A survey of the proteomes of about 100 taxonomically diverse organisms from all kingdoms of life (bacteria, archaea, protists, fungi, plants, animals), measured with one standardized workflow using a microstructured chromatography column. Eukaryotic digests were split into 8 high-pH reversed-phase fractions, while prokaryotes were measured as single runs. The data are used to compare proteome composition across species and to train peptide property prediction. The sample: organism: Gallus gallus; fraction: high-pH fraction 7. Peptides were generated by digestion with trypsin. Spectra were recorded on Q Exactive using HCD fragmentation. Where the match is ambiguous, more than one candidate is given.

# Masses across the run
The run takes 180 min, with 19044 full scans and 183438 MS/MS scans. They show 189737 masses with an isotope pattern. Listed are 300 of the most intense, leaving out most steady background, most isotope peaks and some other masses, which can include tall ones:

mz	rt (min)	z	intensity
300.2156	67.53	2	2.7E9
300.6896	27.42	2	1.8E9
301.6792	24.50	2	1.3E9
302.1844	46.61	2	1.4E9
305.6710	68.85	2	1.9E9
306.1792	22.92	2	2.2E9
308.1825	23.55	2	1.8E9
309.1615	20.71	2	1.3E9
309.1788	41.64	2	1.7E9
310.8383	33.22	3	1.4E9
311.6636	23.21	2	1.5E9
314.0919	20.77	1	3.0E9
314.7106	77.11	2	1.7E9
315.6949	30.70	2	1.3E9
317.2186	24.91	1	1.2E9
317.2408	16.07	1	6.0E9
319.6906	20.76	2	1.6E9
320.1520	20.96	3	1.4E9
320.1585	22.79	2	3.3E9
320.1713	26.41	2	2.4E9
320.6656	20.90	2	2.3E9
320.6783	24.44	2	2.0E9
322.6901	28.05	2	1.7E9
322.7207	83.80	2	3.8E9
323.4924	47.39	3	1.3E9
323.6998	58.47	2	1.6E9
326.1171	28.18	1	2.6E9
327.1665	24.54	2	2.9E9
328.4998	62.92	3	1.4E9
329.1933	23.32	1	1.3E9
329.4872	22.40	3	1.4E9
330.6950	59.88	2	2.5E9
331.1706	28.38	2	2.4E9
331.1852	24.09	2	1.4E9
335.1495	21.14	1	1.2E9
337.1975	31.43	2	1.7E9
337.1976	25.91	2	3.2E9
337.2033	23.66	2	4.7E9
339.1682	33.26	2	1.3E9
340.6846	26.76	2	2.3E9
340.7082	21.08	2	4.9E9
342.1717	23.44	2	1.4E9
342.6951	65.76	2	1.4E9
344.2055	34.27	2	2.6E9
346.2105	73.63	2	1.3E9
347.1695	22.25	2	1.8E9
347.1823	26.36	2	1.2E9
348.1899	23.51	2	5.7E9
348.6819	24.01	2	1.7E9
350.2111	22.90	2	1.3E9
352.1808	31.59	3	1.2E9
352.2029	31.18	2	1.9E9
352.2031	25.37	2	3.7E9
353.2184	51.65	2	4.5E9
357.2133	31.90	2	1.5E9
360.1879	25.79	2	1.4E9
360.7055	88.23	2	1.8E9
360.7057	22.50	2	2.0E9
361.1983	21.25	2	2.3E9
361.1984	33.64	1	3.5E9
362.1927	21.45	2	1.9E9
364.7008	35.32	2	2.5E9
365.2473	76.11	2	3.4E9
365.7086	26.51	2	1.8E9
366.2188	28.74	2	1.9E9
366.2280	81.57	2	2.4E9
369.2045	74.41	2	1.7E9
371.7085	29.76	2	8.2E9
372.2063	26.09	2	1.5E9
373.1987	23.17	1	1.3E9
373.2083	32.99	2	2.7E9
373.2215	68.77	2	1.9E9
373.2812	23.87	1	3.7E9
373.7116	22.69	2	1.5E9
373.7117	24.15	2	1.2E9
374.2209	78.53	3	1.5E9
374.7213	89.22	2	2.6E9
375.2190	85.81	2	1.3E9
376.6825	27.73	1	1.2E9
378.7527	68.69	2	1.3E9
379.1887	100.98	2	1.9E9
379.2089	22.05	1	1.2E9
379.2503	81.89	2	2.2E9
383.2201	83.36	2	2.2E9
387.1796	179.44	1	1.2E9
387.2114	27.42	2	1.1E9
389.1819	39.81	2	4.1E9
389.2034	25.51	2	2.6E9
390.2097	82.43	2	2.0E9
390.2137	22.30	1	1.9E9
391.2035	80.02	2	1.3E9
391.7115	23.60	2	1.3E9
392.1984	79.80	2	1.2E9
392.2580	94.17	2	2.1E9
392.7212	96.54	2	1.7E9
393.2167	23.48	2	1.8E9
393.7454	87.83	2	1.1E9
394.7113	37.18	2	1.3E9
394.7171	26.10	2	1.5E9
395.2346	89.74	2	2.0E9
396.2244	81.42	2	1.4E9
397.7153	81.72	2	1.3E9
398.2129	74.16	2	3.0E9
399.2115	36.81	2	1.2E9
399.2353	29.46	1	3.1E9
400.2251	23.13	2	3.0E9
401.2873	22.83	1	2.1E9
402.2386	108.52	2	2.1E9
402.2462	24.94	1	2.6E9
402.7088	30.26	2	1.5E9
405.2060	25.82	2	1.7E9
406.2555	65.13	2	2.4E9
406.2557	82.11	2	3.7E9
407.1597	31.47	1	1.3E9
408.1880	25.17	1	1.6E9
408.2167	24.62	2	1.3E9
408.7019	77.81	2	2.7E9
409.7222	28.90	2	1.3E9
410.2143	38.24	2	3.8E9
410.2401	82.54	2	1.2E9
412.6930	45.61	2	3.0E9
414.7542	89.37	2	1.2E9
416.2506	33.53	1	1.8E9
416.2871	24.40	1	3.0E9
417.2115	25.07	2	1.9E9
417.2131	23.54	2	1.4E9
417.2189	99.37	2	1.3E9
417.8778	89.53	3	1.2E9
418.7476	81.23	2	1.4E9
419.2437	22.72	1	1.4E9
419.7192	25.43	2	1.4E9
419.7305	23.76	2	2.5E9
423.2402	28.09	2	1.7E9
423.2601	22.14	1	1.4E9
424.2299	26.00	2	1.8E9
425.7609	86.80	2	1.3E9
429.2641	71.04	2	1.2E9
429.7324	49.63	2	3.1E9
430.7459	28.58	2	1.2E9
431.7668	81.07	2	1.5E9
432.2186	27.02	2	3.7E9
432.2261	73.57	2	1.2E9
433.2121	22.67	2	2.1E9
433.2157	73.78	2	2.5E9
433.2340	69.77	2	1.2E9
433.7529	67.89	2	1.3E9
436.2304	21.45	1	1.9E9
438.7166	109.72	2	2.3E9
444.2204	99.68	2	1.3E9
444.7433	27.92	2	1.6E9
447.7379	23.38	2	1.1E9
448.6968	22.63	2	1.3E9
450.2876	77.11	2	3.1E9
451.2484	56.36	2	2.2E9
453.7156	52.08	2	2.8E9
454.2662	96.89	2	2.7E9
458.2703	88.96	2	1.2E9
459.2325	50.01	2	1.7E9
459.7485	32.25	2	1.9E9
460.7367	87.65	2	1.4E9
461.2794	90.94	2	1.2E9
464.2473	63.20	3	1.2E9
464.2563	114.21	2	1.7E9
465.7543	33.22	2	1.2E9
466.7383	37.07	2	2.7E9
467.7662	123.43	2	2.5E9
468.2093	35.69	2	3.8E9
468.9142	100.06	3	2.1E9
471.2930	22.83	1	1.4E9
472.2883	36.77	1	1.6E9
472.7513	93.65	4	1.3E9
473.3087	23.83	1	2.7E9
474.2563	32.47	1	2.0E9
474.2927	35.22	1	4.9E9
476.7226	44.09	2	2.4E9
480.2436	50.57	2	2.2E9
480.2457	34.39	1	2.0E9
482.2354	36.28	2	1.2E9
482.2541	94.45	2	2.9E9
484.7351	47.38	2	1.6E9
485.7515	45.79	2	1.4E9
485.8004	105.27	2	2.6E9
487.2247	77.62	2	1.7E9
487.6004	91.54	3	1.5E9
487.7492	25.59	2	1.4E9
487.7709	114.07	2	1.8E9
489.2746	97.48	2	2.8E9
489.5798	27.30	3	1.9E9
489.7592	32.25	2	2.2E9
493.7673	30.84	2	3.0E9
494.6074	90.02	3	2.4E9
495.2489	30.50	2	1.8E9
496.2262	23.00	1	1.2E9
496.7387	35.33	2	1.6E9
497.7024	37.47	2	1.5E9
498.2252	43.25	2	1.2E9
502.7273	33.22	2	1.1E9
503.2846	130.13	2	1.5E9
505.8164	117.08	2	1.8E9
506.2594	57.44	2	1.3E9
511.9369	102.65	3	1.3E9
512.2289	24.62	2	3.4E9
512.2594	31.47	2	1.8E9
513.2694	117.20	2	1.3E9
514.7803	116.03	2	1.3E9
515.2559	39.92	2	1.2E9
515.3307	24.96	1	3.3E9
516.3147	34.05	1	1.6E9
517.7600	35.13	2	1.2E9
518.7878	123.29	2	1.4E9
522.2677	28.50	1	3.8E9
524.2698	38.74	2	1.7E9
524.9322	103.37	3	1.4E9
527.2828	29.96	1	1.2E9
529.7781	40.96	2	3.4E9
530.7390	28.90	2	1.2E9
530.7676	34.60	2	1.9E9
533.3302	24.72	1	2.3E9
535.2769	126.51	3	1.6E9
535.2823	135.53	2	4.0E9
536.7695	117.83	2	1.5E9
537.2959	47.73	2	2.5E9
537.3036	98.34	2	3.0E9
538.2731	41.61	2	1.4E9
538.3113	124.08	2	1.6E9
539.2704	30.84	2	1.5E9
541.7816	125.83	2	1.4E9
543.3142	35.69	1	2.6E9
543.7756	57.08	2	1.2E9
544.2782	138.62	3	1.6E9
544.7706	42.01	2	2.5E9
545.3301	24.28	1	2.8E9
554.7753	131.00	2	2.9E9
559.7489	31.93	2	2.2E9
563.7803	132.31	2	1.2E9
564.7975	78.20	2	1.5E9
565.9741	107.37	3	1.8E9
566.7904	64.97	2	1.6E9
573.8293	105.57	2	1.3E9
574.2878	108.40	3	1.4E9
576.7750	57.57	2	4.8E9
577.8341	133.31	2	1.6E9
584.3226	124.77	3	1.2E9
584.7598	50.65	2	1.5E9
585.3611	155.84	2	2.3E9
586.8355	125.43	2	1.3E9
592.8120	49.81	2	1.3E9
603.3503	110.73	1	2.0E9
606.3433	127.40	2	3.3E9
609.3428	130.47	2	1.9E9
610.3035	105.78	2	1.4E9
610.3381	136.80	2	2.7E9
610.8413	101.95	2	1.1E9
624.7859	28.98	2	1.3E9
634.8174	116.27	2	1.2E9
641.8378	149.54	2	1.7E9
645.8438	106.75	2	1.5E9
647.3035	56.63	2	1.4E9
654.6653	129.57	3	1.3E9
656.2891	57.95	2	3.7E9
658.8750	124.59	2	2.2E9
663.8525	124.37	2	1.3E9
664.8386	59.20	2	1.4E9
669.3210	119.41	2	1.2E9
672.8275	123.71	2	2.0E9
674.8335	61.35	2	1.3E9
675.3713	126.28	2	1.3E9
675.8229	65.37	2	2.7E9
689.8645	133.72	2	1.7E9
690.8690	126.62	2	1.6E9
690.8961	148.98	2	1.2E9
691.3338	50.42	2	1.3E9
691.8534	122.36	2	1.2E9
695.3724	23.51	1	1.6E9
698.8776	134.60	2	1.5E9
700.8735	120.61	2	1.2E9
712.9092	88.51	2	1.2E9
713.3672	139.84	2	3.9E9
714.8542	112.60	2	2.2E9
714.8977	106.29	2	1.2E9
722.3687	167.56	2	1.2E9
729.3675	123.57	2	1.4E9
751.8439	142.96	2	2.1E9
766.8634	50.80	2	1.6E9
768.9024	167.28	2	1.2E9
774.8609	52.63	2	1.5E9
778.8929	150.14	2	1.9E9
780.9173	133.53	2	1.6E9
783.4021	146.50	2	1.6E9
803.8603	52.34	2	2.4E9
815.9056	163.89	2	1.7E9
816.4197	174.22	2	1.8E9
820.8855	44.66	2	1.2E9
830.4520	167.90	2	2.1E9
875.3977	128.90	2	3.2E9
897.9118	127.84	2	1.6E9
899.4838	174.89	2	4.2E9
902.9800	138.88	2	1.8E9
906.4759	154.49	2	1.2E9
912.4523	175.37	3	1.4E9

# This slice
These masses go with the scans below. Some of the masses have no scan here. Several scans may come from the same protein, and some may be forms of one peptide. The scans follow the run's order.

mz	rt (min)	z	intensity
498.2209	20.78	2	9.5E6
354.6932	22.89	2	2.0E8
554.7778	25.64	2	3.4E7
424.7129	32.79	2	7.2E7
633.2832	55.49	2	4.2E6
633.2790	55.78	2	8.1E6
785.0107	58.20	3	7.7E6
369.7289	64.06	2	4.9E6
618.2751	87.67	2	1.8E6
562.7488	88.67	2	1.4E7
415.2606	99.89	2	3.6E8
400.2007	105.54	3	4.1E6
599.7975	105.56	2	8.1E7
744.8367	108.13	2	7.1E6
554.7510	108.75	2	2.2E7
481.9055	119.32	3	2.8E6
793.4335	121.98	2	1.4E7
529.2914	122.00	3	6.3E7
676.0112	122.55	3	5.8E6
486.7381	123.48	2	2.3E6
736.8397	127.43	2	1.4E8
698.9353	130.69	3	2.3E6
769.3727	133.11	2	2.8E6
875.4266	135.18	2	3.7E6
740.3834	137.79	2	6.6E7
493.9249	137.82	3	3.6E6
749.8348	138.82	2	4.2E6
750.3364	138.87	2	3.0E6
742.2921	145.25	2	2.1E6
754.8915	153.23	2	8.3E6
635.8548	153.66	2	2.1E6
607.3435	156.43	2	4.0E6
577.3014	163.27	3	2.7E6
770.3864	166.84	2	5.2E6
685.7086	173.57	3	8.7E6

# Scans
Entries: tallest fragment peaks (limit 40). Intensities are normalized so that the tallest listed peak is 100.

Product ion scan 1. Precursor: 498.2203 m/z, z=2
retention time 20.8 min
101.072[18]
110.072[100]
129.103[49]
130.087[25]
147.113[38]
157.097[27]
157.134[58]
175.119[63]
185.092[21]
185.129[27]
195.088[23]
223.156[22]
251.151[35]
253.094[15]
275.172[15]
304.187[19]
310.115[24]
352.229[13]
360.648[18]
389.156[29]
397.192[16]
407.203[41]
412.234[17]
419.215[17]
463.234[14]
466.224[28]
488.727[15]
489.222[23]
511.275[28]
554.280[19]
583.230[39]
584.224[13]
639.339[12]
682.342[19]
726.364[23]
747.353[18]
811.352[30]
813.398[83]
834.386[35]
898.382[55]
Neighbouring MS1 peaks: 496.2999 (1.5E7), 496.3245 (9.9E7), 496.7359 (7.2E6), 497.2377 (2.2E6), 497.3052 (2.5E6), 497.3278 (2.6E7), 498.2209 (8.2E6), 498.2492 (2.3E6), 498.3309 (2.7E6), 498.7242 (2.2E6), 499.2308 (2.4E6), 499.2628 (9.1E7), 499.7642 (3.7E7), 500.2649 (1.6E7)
Possible peptides:
1. PSAEEM(+15.99)TSK, probability 60%
2. PSEYNEEK, probability 15%
3. another sequence or form, probability 25%
Source protein: type I protein arginine methyltransferase (prmt1, A0A292SXQ0), if the peptide is right
Marked peaks (best match):
898.382,y8
129.103,y1-H2O
147.113,y1
834.386,y8-CH4SO
811.352,y7
466.224,precursor-CH4SO++
157.097,a2
130.087,y1-NH3
489.222,precursor-H2O++
185.092,b2
747.353,y7-CH4SO

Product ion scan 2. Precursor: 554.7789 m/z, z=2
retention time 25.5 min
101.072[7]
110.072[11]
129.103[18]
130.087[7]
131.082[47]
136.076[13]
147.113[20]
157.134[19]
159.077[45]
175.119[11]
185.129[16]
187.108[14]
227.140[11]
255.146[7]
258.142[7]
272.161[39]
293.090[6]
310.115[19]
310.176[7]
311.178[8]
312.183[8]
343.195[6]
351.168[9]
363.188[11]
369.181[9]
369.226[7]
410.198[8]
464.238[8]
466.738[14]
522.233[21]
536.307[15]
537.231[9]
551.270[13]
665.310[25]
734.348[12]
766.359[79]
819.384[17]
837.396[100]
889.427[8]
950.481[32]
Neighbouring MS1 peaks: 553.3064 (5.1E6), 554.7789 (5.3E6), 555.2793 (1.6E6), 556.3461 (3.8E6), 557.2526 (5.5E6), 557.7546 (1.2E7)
Possible peptides:
1. SALATNSTSEK, probability 99%
Source protein: Platelet endothelial cell adhesion molecule (PECAM1, A0A8V1AN16)
Marked peaks:
837.396,y8
766.359,y7
131.082,a2
159.077,b2
272.161,b3
950.481,y9
665.310,y6
147.113,y1
157.134,int. AL-CO
129.103,y1-H2O
819.384,y8-H2O
185.129,int. AL
466.738,y9-H2O++
551.270,y5
363.188,y3
410.198,y8-H2O++
464.238,y4
258.142,y2-H2O
130.087,y1-NH3
343.195,b4

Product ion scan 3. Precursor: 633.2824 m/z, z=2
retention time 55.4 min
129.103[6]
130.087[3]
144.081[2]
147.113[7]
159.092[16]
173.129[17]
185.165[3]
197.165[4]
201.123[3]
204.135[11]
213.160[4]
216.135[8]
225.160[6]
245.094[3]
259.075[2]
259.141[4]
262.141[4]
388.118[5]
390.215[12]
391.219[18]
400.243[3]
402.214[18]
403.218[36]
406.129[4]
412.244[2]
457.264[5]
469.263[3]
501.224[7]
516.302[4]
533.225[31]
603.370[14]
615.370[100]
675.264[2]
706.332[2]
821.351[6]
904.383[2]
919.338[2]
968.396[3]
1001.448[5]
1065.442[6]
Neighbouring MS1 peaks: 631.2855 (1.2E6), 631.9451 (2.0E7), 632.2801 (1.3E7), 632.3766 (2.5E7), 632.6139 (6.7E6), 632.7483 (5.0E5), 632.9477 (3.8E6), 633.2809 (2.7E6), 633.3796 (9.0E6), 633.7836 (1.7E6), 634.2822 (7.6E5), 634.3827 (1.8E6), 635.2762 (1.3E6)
Possible peptides:
1. SIPM(+15.99)DSIDEDK, probability 99%
Source protein: Transcription initiation factor IIE subunit beta (GTF2E2, Q5ZIE1)
Marked peaks:
533.225,y9++
173.129,a2
501.224,y9-CH4SO++
147.113,y1
129.103,y1-H2O
1065.442,y9
821.351,y7
1001.448,y9-CH4SO
262.141,y2
130.087,y1-NH3
201.123,b2
968.396,y8
706.332,y6
675.264,int. PM(+15.99)DSID

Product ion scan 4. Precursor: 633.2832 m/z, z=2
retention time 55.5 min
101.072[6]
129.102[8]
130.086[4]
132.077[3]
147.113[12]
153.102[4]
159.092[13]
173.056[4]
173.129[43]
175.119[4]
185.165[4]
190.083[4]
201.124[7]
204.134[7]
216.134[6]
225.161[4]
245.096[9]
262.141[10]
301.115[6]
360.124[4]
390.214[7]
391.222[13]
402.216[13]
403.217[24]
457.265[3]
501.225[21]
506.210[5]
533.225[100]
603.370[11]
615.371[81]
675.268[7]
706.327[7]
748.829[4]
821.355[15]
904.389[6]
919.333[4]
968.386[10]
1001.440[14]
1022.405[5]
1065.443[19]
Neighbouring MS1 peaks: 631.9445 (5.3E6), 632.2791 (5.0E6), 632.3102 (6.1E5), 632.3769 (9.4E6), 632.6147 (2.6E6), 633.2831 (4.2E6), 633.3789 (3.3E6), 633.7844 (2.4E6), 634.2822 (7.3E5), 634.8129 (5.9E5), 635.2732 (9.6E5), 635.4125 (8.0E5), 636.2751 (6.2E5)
Same precursor as scan 3 and at about the same time. The peaks in common include scan 3's b2, y1, y2, y6, y7, y8, y9 and y9++.
Possible peptides:
1. SIPM(+15.99)DSIDEDK, probability 99%
Source protein: Transcription initiation factor IIE subunit beta (GTF2E2, Q5ZIE1)
Marked peaks:
533.225,y9++
173.129,a2
501.225,y9-CH4SO++
1065.443,y9
821.355,y7
1001.440,y9-CH4SO
147.113,y1
262.141,y2
968.386,y8
245.096,int. PM(+15.99)
129.102,y1-H2O
675.268,int. PM(+15.99)DSID
706.327,y6
201.124,b2
904.389,y8-CH4SO
506.210,y4
360.124,int. PM(+15.99)D
130.086,y1-NH3

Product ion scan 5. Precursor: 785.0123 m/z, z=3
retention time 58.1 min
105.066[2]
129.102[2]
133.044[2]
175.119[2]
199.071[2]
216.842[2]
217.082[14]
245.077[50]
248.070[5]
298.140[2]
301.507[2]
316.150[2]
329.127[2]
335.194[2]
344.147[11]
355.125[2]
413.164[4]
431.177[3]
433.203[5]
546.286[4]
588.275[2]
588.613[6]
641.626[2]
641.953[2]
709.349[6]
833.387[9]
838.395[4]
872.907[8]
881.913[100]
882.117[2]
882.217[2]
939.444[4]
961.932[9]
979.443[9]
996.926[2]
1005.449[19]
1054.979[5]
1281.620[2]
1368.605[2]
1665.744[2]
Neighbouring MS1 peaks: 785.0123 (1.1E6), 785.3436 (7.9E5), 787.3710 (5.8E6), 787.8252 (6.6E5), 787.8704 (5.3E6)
Possible peptides:
1. DEVSC(+57.02)PPAESSSKPSAEEMTSK, probability 90%
Source protein: type I protein arginine methyltransferase (prmt1, A0A292SXQ0)
Marked peaks:
881.913,y17++
245.077,b2
1005.449,y19++
217.082,a2
344.147,b3
833.387,y16++
979.443,y9
961.932,y18++
872.907,y17-H2O++
248.070,int. SC(+57.02)
1054.979,y20++
413.164,b4-H2O
431.177,b4
298.140,y5++
129.102,y1-H2O
996.926,y19-NH3++
316.150,a3
133.044,C(cam) immonium
335.194,y3
1665.744,y16
1281.620,y12

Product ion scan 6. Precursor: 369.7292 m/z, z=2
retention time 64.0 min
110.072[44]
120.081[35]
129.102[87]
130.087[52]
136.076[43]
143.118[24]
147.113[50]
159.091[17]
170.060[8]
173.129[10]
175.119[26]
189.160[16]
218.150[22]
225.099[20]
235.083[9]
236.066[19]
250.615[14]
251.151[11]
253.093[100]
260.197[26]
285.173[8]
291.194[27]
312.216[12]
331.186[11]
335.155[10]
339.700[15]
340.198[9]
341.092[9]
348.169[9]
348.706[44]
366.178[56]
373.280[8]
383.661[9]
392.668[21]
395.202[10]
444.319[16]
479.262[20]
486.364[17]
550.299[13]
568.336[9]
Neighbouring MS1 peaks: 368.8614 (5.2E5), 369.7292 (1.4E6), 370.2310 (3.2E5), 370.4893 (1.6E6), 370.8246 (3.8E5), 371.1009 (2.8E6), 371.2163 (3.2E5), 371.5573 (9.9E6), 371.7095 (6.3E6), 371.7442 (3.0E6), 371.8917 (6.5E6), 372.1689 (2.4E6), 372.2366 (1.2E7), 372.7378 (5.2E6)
Possible peptides: no confident match

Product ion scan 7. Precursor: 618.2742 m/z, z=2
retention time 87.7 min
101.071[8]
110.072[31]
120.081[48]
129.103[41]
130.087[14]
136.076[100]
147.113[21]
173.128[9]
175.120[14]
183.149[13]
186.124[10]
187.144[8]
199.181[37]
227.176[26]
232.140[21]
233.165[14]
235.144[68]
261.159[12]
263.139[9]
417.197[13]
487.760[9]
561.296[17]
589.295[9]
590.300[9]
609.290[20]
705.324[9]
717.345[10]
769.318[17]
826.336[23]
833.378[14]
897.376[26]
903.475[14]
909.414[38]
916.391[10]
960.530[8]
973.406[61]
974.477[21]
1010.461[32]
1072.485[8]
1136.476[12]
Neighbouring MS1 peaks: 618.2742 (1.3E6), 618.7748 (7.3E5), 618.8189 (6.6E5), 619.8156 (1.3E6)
Possible peptides:
1. VYGFDM(+15.99)SC(+57.02)IK, probability 99%
Source protein: type I protein arginine methyltransferase (prmt1, A0A292SXQ0) (or a close relative)
Marked peaks:
136.076,Y immonium
235.144,a2
973.406,y8
120.081,F immonium
129.103,y1-H2O
909.414,y8-CH4SO
147.113,y1
769.318,y6
130.087,y1-NH3
1136.476,y9
916.391,y7
590.300,y5-CH4SO
705.324,y6-CH4SO
263.139,b2
1072.485,y9-CH4SO

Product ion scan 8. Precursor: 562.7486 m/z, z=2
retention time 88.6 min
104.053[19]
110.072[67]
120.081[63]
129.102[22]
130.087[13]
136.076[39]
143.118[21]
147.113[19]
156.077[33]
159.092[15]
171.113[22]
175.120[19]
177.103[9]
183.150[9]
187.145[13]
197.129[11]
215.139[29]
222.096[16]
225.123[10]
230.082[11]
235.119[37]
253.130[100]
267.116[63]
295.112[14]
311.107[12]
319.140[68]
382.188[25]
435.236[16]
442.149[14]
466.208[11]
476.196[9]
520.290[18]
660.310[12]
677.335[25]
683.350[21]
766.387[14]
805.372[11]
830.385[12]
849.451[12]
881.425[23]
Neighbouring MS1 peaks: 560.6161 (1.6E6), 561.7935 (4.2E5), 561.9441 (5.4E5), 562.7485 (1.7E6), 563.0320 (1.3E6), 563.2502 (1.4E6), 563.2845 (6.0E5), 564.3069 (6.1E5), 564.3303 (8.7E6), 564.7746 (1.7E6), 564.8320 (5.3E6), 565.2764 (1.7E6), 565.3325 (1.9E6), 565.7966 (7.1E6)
Possible peptides:
1. MYM(+15.99)YGPIPH, probability 98%
Source protein: Cytochrome c oxidase subunit 4 (COX4I1, A0A8V0XW68)
Marked peaks:
253.130,y2
110.072,H immonium
267.116,a2
136.076,Y immonium
235.119,y2-H2O
156.077,y1
683.350,y6
104.053,M immonium
520.290,y5
766.387,y7-CH4SO
442.149,b3
295.112,b2
830.385,y7
311.107,int. YM(+15.99)

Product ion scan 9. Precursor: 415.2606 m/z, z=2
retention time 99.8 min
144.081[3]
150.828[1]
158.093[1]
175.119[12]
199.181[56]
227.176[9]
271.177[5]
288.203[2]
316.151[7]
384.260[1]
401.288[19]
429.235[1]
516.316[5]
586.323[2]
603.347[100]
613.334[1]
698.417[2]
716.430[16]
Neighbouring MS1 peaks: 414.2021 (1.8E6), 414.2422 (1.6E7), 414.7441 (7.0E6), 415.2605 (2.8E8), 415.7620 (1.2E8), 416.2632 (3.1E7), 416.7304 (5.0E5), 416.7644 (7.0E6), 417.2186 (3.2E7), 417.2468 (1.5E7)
Possible peptides: none found

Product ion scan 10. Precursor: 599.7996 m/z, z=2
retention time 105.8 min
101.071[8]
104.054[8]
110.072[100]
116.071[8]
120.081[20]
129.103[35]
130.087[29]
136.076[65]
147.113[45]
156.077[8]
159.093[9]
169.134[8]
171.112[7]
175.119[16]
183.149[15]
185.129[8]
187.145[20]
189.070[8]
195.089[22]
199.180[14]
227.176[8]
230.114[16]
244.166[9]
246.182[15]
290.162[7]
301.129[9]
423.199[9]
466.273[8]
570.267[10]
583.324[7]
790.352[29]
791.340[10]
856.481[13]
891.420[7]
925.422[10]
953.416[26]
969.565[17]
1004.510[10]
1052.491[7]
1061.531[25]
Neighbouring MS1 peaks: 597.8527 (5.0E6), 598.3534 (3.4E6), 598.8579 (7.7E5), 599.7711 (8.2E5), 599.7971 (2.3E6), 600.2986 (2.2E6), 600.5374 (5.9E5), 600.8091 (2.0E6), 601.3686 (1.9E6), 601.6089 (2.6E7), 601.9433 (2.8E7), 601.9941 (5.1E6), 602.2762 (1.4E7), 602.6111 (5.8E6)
Possible peptides:
1. HGLDFYGYVK, probability 99%
Source protein: Protein arginine N-methyltransferase 3 (PRMT3, A0A8V0ZDB7)
Marked peaks:
110.072,H immonium
136.076,Y immonium
147.113,y1
129.103,y1-H2O
130.087,y1-NH3
790.352,b7
953.416,b8
1061.531,y9
195.089,b2
120.081,F immonium
246.182,y2
925.422,a8
1004.510,y8
570.267,b5
423.199,b4
290.162,b3-H2O
891.420,y7
1052.491,b9
171.112,int. GL

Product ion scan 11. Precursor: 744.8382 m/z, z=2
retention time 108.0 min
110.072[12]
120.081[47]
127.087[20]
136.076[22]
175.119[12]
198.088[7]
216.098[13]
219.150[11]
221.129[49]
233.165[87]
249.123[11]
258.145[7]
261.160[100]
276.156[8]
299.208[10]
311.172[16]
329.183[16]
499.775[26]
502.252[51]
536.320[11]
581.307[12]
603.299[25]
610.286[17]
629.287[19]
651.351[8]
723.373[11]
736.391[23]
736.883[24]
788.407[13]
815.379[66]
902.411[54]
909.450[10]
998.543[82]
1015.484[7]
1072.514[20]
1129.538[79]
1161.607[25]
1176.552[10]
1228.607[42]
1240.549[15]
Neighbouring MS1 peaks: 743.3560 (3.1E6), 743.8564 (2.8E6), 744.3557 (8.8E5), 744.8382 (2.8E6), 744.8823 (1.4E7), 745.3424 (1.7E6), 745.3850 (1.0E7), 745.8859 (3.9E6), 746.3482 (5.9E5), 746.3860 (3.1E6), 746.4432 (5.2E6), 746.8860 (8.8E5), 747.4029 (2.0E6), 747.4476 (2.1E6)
Possible peptides:
1. TFSDEWLSM(+15.99)QTK, probability 70%
2. another sequence or form, probability 30%
Source protein: Cytochrome c oxidase subunit 4 (COX4I1, A0A8V0XW68), if the peptide is right
Marked peaks:
221.129,a2
120.081,F immonium
610.286,y5
1240.549,y10
249.123,b2
723.373,y6
1176.552,y10-CH4SO
909.450,y7

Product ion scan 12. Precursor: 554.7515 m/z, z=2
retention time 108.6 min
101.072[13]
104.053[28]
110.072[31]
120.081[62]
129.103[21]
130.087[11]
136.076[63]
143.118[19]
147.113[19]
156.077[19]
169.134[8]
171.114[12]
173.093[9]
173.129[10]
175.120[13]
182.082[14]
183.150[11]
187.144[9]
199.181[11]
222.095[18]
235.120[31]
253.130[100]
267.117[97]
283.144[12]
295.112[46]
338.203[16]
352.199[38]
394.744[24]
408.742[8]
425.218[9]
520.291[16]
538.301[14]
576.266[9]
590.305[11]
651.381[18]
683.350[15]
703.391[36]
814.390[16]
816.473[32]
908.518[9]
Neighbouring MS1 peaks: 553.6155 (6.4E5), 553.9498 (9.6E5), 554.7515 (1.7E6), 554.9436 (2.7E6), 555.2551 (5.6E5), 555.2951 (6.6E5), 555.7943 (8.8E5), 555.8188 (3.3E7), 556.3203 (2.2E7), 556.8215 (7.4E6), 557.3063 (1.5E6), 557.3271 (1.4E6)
Compared with scan 8, the neutral mass is about 15.99 Da lighter. The peaks in common include that scan's b2, y1, y2, y5 and y6. Moved by the same mass: that scan's y7 to 814.390.
Possible peptides:
1. MYMYGPIPH, probability 99%
Source protein: Cytochrome c oxidase subunit 4 (COX4I1, A0A8V0XW68)
Marked peaks:
253.130,y2
267.117,a2
136.076,Y immonium
295.112,b2
110.072,H immonium
235.120,y2-H2O
104.053,M immonium
156.077,y1
814.390,y7
520.291,y5
683.350,y6

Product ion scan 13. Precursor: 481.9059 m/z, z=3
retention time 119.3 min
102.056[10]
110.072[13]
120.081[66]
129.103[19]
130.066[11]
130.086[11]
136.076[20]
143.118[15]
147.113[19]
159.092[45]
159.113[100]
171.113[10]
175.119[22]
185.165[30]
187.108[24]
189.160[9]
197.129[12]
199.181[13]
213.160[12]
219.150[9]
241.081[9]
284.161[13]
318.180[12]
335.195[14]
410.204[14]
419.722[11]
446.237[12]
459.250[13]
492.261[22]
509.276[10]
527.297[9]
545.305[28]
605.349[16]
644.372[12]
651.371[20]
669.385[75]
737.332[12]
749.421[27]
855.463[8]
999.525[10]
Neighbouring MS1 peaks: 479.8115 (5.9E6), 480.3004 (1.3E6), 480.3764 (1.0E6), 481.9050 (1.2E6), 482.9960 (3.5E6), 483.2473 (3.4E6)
Possible peptides:
1. SVEEGSWPIHFR, probability 99%
Source protein: Platelet endothelial cell adhesion molecule (PECAM1, A0A8V1AN16)
Marked peaks:
159.113,a2
669.385,y5
120.081,F immonium
159.092,W immonium
187.108,b2
175.119,y1
335.195,y5++
110.072,H immonium
459.250,y3
419.722,y6-NH3++
102.056,E immonium
999.525,y8
855.463,y6

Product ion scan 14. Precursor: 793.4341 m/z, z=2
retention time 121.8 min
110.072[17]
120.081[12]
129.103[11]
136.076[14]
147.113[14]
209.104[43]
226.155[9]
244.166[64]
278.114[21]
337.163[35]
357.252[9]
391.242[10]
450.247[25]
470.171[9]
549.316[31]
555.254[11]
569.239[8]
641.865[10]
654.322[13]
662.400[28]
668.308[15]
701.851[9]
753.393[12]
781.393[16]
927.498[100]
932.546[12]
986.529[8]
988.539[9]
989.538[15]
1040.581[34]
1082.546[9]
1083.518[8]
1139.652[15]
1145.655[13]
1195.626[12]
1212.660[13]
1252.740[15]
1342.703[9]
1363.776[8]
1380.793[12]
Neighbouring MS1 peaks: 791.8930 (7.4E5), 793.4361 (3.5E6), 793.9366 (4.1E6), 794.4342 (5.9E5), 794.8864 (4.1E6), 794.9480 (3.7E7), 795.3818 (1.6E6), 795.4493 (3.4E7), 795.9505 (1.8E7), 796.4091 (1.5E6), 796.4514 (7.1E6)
Possible peptides:
1. TTTHNVVVTELFPK, probability 99%
Source protein: Platelet endothelial cell adhesion molecule (PECAM1, A0A8V1AN16)
Marked peaks:
244.166,y2
450.247,int. HNVV
110.072,H immonium
147.113,y1
654.322,b6
1145.655,y10
1195.626,b11
932.546,y8
120.081,F immonium
753.393,b7
129.103,y1-H2O
555.254,b5
641.865,y11++
1082.546,b10
1342.703,b12
226.155,y2-H2O

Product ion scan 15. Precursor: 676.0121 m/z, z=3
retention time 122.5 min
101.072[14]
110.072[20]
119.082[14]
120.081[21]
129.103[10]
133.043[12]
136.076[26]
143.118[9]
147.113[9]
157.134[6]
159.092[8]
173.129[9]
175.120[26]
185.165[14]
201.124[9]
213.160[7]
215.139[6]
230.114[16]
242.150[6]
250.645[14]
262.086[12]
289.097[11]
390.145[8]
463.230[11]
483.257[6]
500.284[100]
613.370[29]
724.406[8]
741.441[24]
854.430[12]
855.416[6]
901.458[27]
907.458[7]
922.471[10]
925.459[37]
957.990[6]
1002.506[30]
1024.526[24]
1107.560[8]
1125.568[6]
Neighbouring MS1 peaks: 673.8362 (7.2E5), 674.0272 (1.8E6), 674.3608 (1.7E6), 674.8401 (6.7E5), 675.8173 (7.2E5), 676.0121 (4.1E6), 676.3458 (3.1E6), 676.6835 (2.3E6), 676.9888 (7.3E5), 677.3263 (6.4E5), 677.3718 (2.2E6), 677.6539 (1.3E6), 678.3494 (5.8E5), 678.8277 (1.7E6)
Possible peptides:
1. TQLC(+57.02)HTLAVTC(+57.02)QLPIDR, probability 50%
2. TQIC(+57.02)HTLAVTC(+57.02)QLPIDR, probability 50%
Source protein: DNA repair protein RAD51 homolog 1 (RAD51A, P37383) (or a close relative)
Marked peaks (best match):
500.284,y4
925.459,b8
1002.506,y8
613.370,y5
901.458,y7
175.120,y1
1024.526,b9
110.072,H immonium
230.114,b2
101.072,Q immonium
250.645,y4++
133.043,C(cam) immonium
262.086,int. TC(+57.02)
289.097,int. C(+57.02)Q
463.230,b8++
173.129,int. VT-CO
201.124,int. VT
390.145,int. TC(+57.02)Q
1107.560,b10-H2O
724.406,y6-NH3
483.257,y4-NH3
215.139,int. TL
1125.568,b10
242.150,int. QL

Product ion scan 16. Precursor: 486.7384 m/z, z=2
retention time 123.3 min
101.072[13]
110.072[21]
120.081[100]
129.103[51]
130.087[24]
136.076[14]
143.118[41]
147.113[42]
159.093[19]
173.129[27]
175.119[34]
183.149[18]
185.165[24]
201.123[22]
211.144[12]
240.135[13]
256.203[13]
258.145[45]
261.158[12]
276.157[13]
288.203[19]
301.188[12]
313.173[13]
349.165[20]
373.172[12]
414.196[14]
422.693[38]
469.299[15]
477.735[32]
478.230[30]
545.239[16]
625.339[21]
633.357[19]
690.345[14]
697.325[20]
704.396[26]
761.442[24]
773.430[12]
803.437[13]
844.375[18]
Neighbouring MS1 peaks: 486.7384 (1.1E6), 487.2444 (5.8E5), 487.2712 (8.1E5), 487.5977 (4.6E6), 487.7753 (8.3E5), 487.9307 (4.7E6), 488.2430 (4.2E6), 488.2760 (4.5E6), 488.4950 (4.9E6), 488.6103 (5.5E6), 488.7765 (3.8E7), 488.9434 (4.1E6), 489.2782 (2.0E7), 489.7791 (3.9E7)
Possible peptides:
1. KEYEFEK, probability 45%
2. another sequence or form, probability 55%
Source protein: Cell morphogenesis protein PAG1 (TAO3, P40468, Saccharomyces cerevisiae), if the peptide is right
Marked peaks:
120.081,F immonium
129.103,y1-H2O
258.145,b2
147.113,y1
422.693,y6++
477.735,precursor-H2O++
478.230,precursor-NH3++
130.087,y1-NH3
697.325,b5
349.165,b5++
844.375,y6
136.076,Y immonium
240.135,b2-H2O
276.157,y2

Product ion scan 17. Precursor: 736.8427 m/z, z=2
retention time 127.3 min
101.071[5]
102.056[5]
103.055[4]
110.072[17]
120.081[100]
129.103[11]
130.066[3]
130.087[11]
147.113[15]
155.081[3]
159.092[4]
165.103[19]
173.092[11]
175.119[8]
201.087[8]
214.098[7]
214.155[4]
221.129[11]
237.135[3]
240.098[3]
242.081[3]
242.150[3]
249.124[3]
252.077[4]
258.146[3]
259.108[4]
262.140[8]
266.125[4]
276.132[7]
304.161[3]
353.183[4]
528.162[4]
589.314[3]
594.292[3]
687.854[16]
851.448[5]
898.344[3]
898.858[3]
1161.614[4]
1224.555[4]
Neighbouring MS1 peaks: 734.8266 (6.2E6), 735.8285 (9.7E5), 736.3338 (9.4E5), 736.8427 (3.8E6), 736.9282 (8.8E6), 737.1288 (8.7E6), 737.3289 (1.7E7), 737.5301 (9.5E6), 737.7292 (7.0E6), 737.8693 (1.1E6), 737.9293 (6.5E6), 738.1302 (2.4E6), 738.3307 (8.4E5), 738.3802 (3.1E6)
Possible peptides:
1. TFSDEWLSMQTK, probability 40%
2. another sequence or form, probability 60%
Source protein: Cytochrome c oxidase subunit 4 (COX4I1, A0A8V0XW68), if the peptide is right
Marked peaks:
120.081,F immonium
147.113,y1
221.129,a2
129.103,y1-H2O
130.087,y1-NH3
102.056,E immonium
101.071,Q immonium
1224.555,y10
159.092,W immonium
594.292,y5
249.124,b2

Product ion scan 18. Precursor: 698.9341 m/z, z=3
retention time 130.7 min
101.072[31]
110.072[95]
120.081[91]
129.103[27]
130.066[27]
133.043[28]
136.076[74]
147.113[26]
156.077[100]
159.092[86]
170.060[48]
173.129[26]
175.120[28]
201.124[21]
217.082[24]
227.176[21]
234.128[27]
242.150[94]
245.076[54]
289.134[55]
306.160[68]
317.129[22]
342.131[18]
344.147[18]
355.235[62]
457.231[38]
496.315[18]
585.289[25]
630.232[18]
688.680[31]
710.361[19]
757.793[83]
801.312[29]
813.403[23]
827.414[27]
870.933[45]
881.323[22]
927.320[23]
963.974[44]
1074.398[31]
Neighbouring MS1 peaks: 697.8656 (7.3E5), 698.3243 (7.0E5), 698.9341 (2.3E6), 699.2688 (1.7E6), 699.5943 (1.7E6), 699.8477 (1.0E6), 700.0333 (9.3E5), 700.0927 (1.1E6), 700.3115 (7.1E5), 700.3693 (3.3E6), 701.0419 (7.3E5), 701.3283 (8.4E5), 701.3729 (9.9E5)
Possible peptides:
1. WFC(+57.02)SPEDVFC(+57.02)HC(+57.02)NAEH, probability 90%
Source protein: Protein arginine N-methyltransferase 3 (PRMT3, A0A8V0ZDB7)
Marked peaks:
156.077,y1
110.072,H immonium
120.081,F immonium
159.092,W immonium
757.793,y12++
306.160,a2
1074.398,y8
801.312,y13++
133.043,C(cam) immonium
927.320,y7
881.323,y14++
342.131,int. PED
630.232,y5
344.147,int. EDV

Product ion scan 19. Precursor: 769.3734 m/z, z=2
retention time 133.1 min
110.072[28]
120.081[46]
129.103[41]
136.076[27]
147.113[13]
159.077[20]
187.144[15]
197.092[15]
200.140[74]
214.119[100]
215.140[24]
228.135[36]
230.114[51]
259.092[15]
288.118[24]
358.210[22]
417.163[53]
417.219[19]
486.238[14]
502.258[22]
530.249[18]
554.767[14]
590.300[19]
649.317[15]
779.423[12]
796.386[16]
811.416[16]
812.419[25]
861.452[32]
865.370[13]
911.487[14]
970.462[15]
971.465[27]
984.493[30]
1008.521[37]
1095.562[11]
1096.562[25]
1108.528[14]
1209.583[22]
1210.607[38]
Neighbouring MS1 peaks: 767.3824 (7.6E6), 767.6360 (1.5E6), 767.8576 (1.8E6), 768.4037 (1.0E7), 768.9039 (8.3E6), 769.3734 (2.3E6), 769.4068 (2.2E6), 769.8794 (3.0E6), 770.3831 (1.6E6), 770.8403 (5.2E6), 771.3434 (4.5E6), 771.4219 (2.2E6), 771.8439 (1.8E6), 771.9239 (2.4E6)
Possible peptides:
1. TGEEIFGTITMKPN, probability 90%
Source protein: type I protein arginine methyltransferase (prmt1, A0A292SXQ0)
Marked peaks:
417.163,b4
230.114,y2
120.081,F immonium
1008.521,y9
861.452,y8
288.118,b3
358.210,y3
159.077,b2
590.300,y5
530.249,b5

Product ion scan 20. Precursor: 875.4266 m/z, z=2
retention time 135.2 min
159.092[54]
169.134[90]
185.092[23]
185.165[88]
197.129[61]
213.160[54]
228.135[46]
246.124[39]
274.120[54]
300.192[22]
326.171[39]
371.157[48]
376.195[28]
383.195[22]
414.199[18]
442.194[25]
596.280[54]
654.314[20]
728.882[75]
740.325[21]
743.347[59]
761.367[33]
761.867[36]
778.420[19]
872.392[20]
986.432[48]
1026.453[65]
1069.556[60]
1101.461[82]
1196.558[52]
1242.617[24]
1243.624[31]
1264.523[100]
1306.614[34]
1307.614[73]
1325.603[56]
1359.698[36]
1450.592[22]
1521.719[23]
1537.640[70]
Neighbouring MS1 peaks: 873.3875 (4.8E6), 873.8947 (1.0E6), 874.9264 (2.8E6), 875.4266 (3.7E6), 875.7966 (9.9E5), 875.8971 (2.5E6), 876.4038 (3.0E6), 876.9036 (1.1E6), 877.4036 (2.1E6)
Possible peptides:
1. INPVEGISAQWDYEK with an M+1 precursor, probability 85%
2. another sequence or form, probability 15%
Source protein: Cytochrome c oxidase subunit 4 (COX4I1, A0A8V0XW68)
Marked peaks:
1026.453,y8
1325.603,y11
159.092,W immonium
1196.558,y10
228.135,b2
326.171,int. PVE
761.867,y13++ M+1
761.367,y13++
1521.719,y13
383.195,int. PVEG
740.325,y5

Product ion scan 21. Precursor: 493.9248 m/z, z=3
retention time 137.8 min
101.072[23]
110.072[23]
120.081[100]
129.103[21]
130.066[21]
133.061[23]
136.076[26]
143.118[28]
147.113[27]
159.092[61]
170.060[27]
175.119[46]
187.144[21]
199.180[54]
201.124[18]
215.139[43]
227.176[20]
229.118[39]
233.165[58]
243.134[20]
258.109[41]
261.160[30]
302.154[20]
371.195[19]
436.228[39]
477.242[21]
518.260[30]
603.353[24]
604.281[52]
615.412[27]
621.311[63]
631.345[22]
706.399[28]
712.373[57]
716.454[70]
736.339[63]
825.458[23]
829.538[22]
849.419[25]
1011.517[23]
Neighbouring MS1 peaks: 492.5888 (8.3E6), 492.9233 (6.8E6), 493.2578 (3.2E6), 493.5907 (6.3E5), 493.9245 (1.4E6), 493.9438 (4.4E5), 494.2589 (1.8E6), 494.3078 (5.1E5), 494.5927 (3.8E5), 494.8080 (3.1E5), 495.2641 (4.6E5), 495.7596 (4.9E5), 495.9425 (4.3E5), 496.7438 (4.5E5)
Possible peptides:
1. FIAEGIIDQGGGFR, probability 99%
Source protein: HECT domain E3 ubiquitin protein ligase 3 (HECTD3, A0A8V1AC51)
Marked peaks:
120.081,F immonium
621.311,y6
736.339,y7
233.165,a2
604.281,y6-NH3
175.119,y1
258.109,int. AEG
436.228,y4
518.260,b5
261.160,b2
849.419,y8
603.353,a6
101.072,Q immonium
631.345,b6
371.195,int. IAEG

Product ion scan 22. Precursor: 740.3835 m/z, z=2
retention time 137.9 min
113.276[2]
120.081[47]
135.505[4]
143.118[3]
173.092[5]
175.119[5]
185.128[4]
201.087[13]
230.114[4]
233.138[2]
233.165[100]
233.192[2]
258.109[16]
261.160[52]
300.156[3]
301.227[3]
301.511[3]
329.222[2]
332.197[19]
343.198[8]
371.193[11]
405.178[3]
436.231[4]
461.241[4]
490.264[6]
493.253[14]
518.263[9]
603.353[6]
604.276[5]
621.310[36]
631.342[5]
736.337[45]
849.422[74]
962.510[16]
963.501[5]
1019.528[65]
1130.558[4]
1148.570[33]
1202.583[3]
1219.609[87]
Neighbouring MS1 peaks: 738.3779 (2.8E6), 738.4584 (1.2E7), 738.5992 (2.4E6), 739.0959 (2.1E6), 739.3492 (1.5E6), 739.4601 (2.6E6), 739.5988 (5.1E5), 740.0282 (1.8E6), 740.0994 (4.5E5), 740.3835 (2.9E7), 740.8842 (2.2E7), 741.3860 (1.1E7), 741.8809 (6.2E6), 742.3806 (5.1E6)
The same neutral mass as scan 21, at another charge and at about the same time. Recurring here: that scan's b2, b5, b6, y1, y4, y6, y7 and y8.
Possible peptides:
1. FIAEGIIDQGGGFR, probability 99%
Source protein: HECT domain E3 ubiquitin protein ligase 3 (HECTD3, A0A8V1AC51)
Marked peaks:
233.165,a2
1219.609,y12
849.422,y8
1019.528,y10
261.160,b2
120.081,F immonium
736.337,y7
621.310,y6
1148.570,y11
332.197,b3
258.109,int. AEG
962.510,y9
493.253,y5
201.087,int. AE
371.193,int. IAEG
518.263,b5
603.353,a6
490.264,a5
173.092,int. AE-CO
175.119,y1
631.342,b6
1130.558,y11-H2O
461.241,b4
185.128,int. IA
436.231,y4
300.156,int. EGI
1202.583,y12-NH3

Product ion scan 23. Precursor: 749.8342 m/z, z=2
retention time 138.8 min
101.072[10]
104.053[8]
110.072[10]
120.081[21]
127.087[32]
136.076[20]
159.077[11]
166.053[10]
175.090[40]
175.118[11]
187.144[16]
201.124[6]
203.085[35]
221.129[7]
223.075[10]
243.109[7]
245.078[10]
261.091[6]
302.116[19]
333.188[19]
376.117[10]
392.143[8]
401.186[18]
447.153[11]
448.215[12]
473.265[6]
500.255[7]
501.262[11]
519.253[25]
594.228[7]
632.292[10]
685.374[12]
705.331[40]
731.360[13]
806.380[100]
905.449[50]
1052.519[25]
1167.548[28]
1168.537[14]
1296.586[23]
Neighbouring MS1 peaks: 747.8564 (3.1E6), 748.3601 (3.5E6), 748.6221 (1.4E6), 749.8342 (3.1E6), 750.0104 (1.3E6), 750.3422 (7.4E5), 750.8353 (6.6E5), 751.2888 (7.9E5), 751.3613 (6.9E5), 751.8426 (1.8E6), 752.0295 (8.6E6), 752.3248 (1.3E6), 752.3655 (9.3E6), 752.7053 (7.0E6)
Possible peptides:
1. AMEDFVTWADASR, probability 99%
Source protein: U3 small nucleolar ribonucleoprotein protein IMP3 (IMP3, A0A3Q2U8J0)
Marked peaks:
806.380,y7
905.449,y8
175.090,a2
705.331,y6
203.085,b2
1167.548,y10
1052.519,y9
519.253,y5
1296.586,y11
120.081,F immonium
333.188,y3
448.215,y4
175.118,y1
159.077,int. AS
447.153,b4
376.117,int. MED
245.078,int. ED
104.053,M immonium
392.143,int. EDF
594.228,b5
201.124,int. VT
261.091,int. ME

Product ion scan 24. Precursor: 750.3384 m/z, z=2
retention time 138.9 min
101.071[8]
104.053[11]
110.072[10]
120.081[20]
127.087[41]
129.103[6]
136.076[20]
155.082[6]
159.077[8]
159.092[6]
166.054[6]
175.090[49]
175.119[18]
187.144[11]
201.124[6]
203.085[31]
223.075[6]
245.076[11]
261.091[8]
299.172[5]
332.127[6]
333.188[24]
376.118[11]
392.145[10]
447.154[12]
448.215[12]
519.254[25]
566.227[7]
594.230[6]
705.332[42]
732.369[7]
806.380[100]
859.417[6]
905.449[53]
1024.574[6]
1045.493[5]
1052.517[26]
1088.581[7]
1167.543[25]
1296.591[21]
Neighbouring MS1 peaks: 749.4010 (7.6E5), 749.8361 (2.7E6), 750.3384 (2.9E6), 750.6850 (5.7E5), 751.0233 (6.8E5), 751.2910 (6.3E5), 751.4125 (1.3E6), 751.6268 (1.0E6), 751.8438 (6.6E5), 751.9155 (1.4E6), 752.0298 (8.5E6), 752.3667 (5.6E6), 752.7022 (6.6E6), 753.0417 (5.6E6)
Possible peptides:
1. AMEDFVTWADASR with an M+1 precursor, probability 99%
Source protein: U3 small nucleolar ribonucleoprotein protein IMP3 (IMP3, A0A3Q2U8J0)
Marked peaks:
806.380,y7
905.449,y8
175.090,a2
705.332,y6
203.085,b2
1052.517,y9
1167.543,y10
519.254,y5
333.188,y3
1296.591,y11
120.081,F immonium
175.119,y1
447.154,b4
448.215,y4
104.053,M immonium
245.076,int. ED
376.118,int. MED
392.145,int. EDF
261.091,int. ME
159.077,int. AS
201.124,int. VT
332.127,b3
159.092,W immonium

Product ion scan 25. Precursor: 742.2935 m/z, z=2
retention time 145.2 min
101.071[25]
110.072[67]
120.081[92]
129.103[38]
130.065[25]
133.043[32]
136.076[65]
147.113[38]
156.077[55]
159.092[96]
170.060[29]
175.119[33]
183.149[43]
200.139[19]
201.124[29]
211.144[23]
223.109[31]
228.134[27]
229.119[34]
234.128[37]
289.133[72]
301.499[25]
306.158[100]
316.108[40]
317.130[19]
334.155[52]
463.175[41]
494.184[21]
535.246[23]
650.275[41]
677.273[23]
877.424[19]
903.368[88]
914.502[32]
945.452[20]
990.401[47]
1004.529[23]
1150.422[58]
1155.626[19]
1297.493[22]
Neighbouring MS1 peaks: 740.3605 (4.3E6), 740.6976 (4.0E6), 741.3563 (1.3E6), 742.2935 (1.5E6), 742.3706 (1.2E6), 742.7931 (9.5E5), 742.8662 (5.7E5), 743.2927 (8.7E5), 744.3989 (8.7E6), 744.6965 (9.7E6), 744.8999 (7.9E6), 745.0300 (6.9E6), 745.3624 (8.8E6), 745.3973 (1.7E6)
Possible peptides:
1. WFC(+57.02)SPEDVFC(+57.02)H, probability 99%
Source protein: Protein arginine N-methyltransferase 3 (PRMT3, A0A8V0ZDB7)
Marked peaks:
306.158,a2
159.092,W immonium
120.081,F immonium
903.368,y7
110.072,H immonium
1150.422,y9
156.077,y1
334.155,b2
990.401,y8
463.175,y3
316.108,y2
133.043,C(cam) immonium
677.273,y5
1297.493,y10
494.184,b3

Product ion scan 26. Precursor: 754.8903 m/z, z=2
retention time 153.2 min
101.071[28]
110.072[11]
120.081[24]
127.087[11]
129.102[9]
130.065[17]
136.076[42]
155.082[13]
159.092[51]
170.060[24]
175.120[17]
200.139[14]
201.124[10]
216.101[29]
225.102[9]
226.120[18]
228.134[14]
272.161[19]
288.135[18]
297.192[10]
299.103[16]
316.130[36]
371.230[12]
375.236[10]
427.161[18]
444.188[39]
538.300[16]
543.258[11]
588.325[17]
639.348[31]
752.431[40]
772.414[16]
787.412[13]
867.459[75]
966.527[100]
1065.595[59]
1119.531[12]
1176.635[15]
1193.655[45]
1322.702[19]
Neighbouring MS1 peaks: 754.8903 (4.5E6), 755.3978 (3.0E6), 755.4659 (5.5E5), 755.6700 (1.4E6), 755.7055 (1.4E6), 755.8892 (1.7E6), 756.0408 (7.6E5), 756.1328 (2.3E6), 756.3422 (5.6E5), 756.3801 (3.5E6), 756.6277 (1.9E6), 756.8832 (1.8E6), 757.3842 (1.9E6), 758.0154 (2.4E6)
Possible peptides:
1. WEQVVDLTYSLR, probability 99%
Source protein: HECT domain E3 ubiquitin protein ligase 3 (HECTD3, A0A8V1AC51)
Marked peaks:
966.527,y8
867.459,y7
1065.595,y9
159.092,W immonium
1193.655,y10
136.076,Y immonium
752.431,y6
444.188,b3
316.130,b2
639.348,y5
101.071,Q immonium
1322.702,y11
427.161,b3-NH3
288.135,a2
588.325,y10-H2O++
175.120,y1
538.300,y4
1176.635,y10-NH3
200.139,int. QV-CO
228.134,int. QV
543.258,b4
375.236,y3
201.124,int. SL

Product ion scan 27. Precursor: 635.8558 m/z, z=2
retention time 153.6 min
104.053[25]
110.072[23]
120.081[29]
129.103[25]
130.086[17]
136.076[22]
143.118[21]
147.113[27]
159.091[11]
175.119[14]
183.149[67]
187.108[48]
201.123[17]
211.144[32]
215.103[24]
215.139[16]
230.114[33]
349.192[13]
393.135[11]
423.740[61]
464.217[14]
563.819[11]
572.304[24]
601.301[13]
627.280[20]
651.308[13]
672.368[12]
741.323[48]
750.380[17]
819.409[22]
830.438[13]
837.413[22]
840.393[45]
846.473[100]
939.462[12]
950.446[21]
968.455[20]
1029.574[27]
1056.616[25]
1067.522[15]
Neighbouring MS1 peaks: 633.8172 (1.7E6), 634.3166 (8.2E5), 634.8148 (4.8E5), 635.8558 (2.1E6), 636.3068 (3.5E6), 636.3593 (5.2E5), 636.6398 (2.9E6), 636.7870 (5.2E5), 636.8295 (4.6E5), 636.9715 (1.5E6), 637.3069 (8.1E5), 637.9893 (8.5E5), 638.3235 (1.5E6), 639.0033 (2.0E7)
Possible peptides:
1. DVPLPE(+57.02)VAFVK, probability 35%
2. another sequence or form, probability 65%
Source protein: Cytochrome c oxidase subunit 4 (COX4I1, A0A8V0XW68), if the peptide is right
Marked peaks:
846.473,y7
423.740,y7++
187.108,a2
120.081,F immonium
147.113,y1
1056.616,y9
129.103,y1-H2O
215.103,b2
130.086,y1-NH3
601.301,int. PE(+57.02)VAF

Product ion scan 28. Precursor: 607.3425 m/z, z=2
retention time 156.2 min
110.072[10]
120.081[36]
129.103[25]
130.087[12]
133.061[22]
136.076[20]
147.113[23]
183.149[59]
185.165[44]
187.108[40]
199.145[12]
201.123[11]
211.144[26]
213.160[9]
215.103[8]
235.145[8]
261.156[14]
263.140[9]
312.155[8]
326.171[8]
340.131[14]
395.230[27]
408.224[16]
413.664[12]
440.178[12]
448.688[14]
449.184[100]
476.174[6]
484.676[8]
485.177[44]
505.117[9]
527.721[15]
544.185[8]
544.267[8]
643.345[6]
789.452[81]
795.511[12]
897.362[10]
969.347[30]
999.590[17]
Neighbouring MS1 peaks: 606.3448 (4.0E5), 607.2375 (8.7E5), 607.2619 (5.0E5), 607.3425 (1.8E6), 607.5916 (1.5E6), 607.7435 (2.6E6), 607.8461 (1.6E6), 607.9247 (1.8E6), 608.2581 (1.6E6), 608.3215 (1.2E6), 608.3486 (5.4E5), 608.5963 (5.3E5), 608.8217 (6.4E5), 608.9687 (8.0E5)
Possible peptides:
1. DVPLPEVAFVK, probability 90%
Source protein: Cytochrome c oxidase subunit 4 (COX4I1, A0A8V0XW68)
Marked peaks:
789.452,y7
187.108,a2
120.081,F immonium
395.230,y7++
129.103,y1-H2O
147.113,y1
999.590,y9
130.087,y1-NH3
326.171,int. PEV
312.155,b3
215.103,b2
643.345,int. PEVAFV

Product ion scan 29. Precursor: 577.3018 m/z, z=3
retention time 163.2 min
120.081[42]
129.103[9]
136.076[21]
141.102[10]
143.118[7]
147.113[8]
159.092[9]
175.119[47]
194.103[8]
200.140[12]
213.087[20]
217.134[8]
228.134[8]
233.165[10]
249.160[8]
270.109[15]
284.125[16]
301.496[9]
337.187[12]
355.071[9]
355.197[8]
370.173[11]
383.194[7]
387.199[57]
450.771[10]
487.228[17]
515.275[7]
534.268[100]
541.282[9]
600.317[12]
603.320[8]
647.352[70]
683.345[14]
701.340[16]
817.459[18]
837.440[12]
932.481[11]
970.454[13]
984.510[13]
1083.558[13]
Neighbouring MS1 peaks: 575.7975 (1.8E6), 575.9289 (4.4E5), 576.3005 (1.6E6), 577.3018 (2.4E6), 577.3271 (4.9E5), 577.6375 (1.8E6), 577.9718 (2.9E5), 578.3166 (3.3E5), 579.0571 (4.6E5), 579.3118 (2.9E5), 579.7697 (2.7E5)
Possible peptides:
1. DK(+57.02)WLTPDGLIFPDR, probability 55%
2. (+57.02)-DKWLTPDGLIFPDR, probability 15%
3. another sequence or form, probability 30%
Source protein: type I protein arginine methyltransferase (prmt1, A0A292SXQ0), if the peptide is right
Marked peaks (best match):
534.268,y4
647.352,y5
387.199,y3
175.119,y1
120.081,F immonium
213.087,int. PD
817.459,y7
487.228,b3
284.125,b2-NH3
270.109,int. PDG
683.345,b5-H2O
970.454,b8
1083.558,b9
600.317,b4
370.173,y3-NH3
932.481,y8
159.092,W immonium
194.103,y3++
383.194,int. PDGL
515.275,y9++

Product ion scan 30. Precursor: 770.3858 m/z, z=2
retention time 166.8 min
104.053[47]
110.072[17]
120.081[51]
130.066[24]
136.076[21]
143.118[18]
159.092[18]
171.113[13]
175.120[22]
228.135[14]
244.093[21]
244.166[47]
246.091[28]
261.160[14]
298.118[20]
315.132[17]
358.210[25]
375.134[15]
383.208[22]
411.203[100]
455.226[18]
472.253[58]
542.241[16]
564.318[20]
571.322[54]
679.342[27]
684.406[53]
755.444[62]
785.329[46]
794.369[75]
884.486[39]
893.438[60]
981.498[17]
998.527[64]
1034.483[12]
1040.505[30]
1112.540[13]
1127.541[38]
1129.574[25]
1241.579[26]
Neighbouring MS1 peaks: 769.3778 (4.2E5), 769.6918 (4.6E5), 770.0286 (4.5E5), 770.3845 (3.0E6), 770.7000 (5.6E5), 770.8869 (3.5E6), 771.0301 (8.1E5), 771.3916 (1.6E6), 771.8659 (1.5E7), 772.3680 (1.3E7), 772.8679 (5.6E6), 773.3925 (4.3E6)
Possible peptides:
1. (-17.03)-QWLMNEALVNNPK, probability 99%
Source protein: Transcription initiation factor IIE subunit beta (GTF2E2, Q5ZIE1)
Marked peaks:
411.203,b3
998.527,y9
755.444,y7
472.253,y4
571.322,y5
684.406,y6
244.166,y2
104.053,M immonium
785.329,b6
884.486,y8
246.091,int. MN
358.210,y3
1129.574,y10
383.208,a3
244.093,int. NE
298.118,b2
455.226,y4-NH3
159.092,W immonium
315.132,int. NEA
981.498,y9-NH3
542.241,b4
375.134,int. MNE
1112.540,y10-NH3

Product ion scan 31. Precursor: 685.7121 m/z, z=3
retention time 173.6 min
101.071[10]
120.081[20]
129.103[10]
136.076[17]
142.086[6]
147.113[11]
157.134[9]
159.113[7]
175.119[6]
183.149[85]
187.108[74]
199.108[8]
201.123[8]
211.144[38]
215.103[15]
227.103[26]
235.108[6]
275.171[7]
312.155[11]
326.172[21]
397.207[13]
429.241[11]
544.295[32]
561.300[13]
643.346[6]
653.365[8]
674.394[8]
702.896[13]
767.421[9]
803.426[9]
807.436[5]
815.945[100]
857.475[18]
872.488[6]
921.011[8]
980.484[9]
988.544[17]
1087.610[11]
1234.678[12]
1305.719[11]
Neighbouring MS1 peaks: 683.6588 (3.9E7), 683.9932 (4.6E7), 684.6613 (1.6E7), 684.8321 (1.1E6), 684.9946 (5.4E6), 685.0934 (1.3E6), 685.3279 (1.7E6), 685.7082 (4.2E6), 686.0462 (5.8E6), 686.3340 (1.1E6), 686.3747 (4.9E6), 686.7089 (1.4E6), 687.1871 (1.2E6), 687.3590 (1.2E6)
Against scan 28, the neutral mass is about 841.44 Da heavier. Recurring here: scan 28's b2, b3 and y1. Shifted by that mass, divided by the ion's charge: scan 28's y7++ to 815.945 (y14++ here).
Possible peptides:
1. DVPLPEVAFVK(+57.02)ELSAQQK, probability 75%
2. another sequence or form, probability 25%
Source protein: Cytochrome c oxidase subunit 4 (COX4I1, A0A8V0XW68), if the peptide is right
Marked peaks:
815.945,y14++
183.149,int. PL-CO
187.108,a2
211.144,int. PL
227.103,int. PE
326.172,int. PEV
120.081,F immonium
988.544,y8
215.103,b2
561.300,y5
702.896,y12++
397.207,int. PEVA
1234.678,y10
147.113,y1
1305.719,y11
1087.610,y9
312.155,b3
101.071,Q immonium
129.103,y1-H2O
767.421,y13++
803.426,y7
199.108,int. PE-CO
653.365,y11++
201.123,int. LS
921.011,y16++
275.171,y2
872.488,y15++
643.346,int. PEVAFV
807.436,y14-NH3++

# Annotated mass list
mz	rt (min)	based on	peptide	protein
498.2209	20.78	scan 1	PSAEEM(+15.99)TSK (uncertain)	prmt1, if the peptide is right
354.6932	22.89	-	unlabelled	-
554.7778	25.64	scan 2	SALATNSTSEK	PECAM1
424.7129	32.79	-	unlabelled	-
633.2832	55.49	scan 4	SIPM(+15.99)DSIDEDK	GTF2E2
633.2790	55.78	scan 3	SIPM(+15.99)DSIDEDK	GTF2E2
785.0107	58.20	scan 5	DEVSC(+57.02)PPAESSSKPSAEEMTSK	prmt1
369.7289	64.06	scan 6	unlabelled	-
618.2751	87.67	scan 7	VYGFDM(+15.99)SC(+57.02)IK	prmt1 (or a close relative)
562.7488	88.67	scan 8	MYM(+15.99)YGPIPH	COX4I1
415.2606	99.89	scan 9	unlabelled	-
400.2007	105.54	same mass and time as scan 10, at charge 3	HGLDFYGYVK	PRMT3
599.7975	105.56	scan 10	HGLDFYGYVK	PRMT3
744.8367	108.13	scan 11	TFSDEWLSM(+15.99)QTK (uncertain)	COX4I1, if the peptide is right
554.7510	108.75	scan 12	MYMYGPIPH	COX4I1
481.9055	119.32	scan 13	SVEEGSWPIHFR	PECAM1
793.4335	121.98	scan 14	TTTHNVVVTELFPK	PECAM1
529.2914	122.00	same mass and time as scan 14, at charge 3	TTTHNVVVTELFPK	PECAM1
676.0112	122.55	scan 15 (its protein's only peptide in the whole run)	TQLC(+57.02)HTLAVTC(+57.02)QLPIDR (I or L uncertain)	RAD51A (or a close relative) (rests on one peptide)
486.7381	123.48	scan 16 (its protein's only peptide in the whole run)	KEYEFEK (only a guess)	TAO3, if the peptide is right (rests on one peptide)
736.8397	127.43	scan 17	TFSDEWLSMQTK (only a guess)	COX4I1, if the peptide is right
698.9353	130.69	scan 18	WFC(+57.02)SPEDVFC(+57.02)HC(+57.02)NAEH	PRMT3
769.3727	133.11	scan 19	TGEEIFGTITMKPN	prmt1
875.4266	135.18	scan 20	INPVEGISAQWDYEK with an M+1 precursor	COX4I1
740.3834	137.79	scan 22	FIAEGIIDQGGGFR	HECTD3
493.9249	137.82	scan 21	FIAEGIIDQGGGFR	HECTD3
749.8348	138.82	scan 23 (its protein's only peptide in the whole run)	AMEDFVTWADASR	IMP3 (rests on one peptide)
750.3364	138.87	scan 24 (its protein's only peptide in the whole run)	AMEDFVTWADASR with an M+1 precursor	IMP3 (rests on one peptide)
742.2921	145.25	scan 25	WFC(+57.02)SPEDVFC(+57.02)H	PRMT3
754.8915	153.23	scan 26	WEQVVDLTYSLR	HECTD3
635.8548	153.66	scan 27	DVPLPE(+57.02)VAFVK (only a guess)	COX4I1, if the peptide is right
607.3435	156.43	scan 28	DVPLPEVAFVK	COX4I1
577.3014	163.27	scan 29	DK(+57.02)WLTPDGLIFPDR (uncertain)	prmt1, if the peptide is right
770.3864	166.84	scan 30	(-17.03)-QWLMNEALVNNPK	GTF2E2
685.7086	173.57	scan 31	DVPLPEVAFVK(+57.02)ELSAQQK (uncertain)	COX4I1, if the peptide is right

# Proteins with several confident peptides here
- Scans 2, 13 and 14: 3 peptides of Platelet endothelial cell adhesion molecule (PECAM1, A0A8V1AN16). These scans cover residues 300-313, 517-528 and 631-641 of its 736 residues.
- Scans 3, 4 and 30: 2 peptides of Transcription initiation factor IIE subunit beta (GTF2E2, Q5ZIE1). These scans cover residues 116-128 and 221-231 of its 290 residues.
- Scans 5, 7 and 19: 3 peptides of type I protein arginine methyltransferase (prmt1, A0A292SXQ0). These scans cover residues 27-48, 217-226 and 325-338 of its 369 residues. 1 of the peptides could also come from a close relative. Scans 1 and 29 may belong here too.
- Scans 8, 12, 20 and 28: 3 peptides of Cytochrome c oxidase subunit 4 (COX4I1, A0A8V0XW68). These scans cover residues 122-132, 202-210 and 229-243 of its 248 residues. Scans 11, 17, 27 and 31 may belong here too.
- Scans 10, 18 and 25: 3 peptides of Protein arginine N-methyltransferase 3 (PRMT3, A0A8V0ZDB7). These scans cover residues 71-86 and 97-106 of its 543 residues.
- Scans 21, 22 and 26: 2 peptides of HECT domain E3 ubiquitin protein ligase 3 (HECTD3, A0A8V1AC51). These scans cover residues 162-173 and 516-529 of its 845 residues.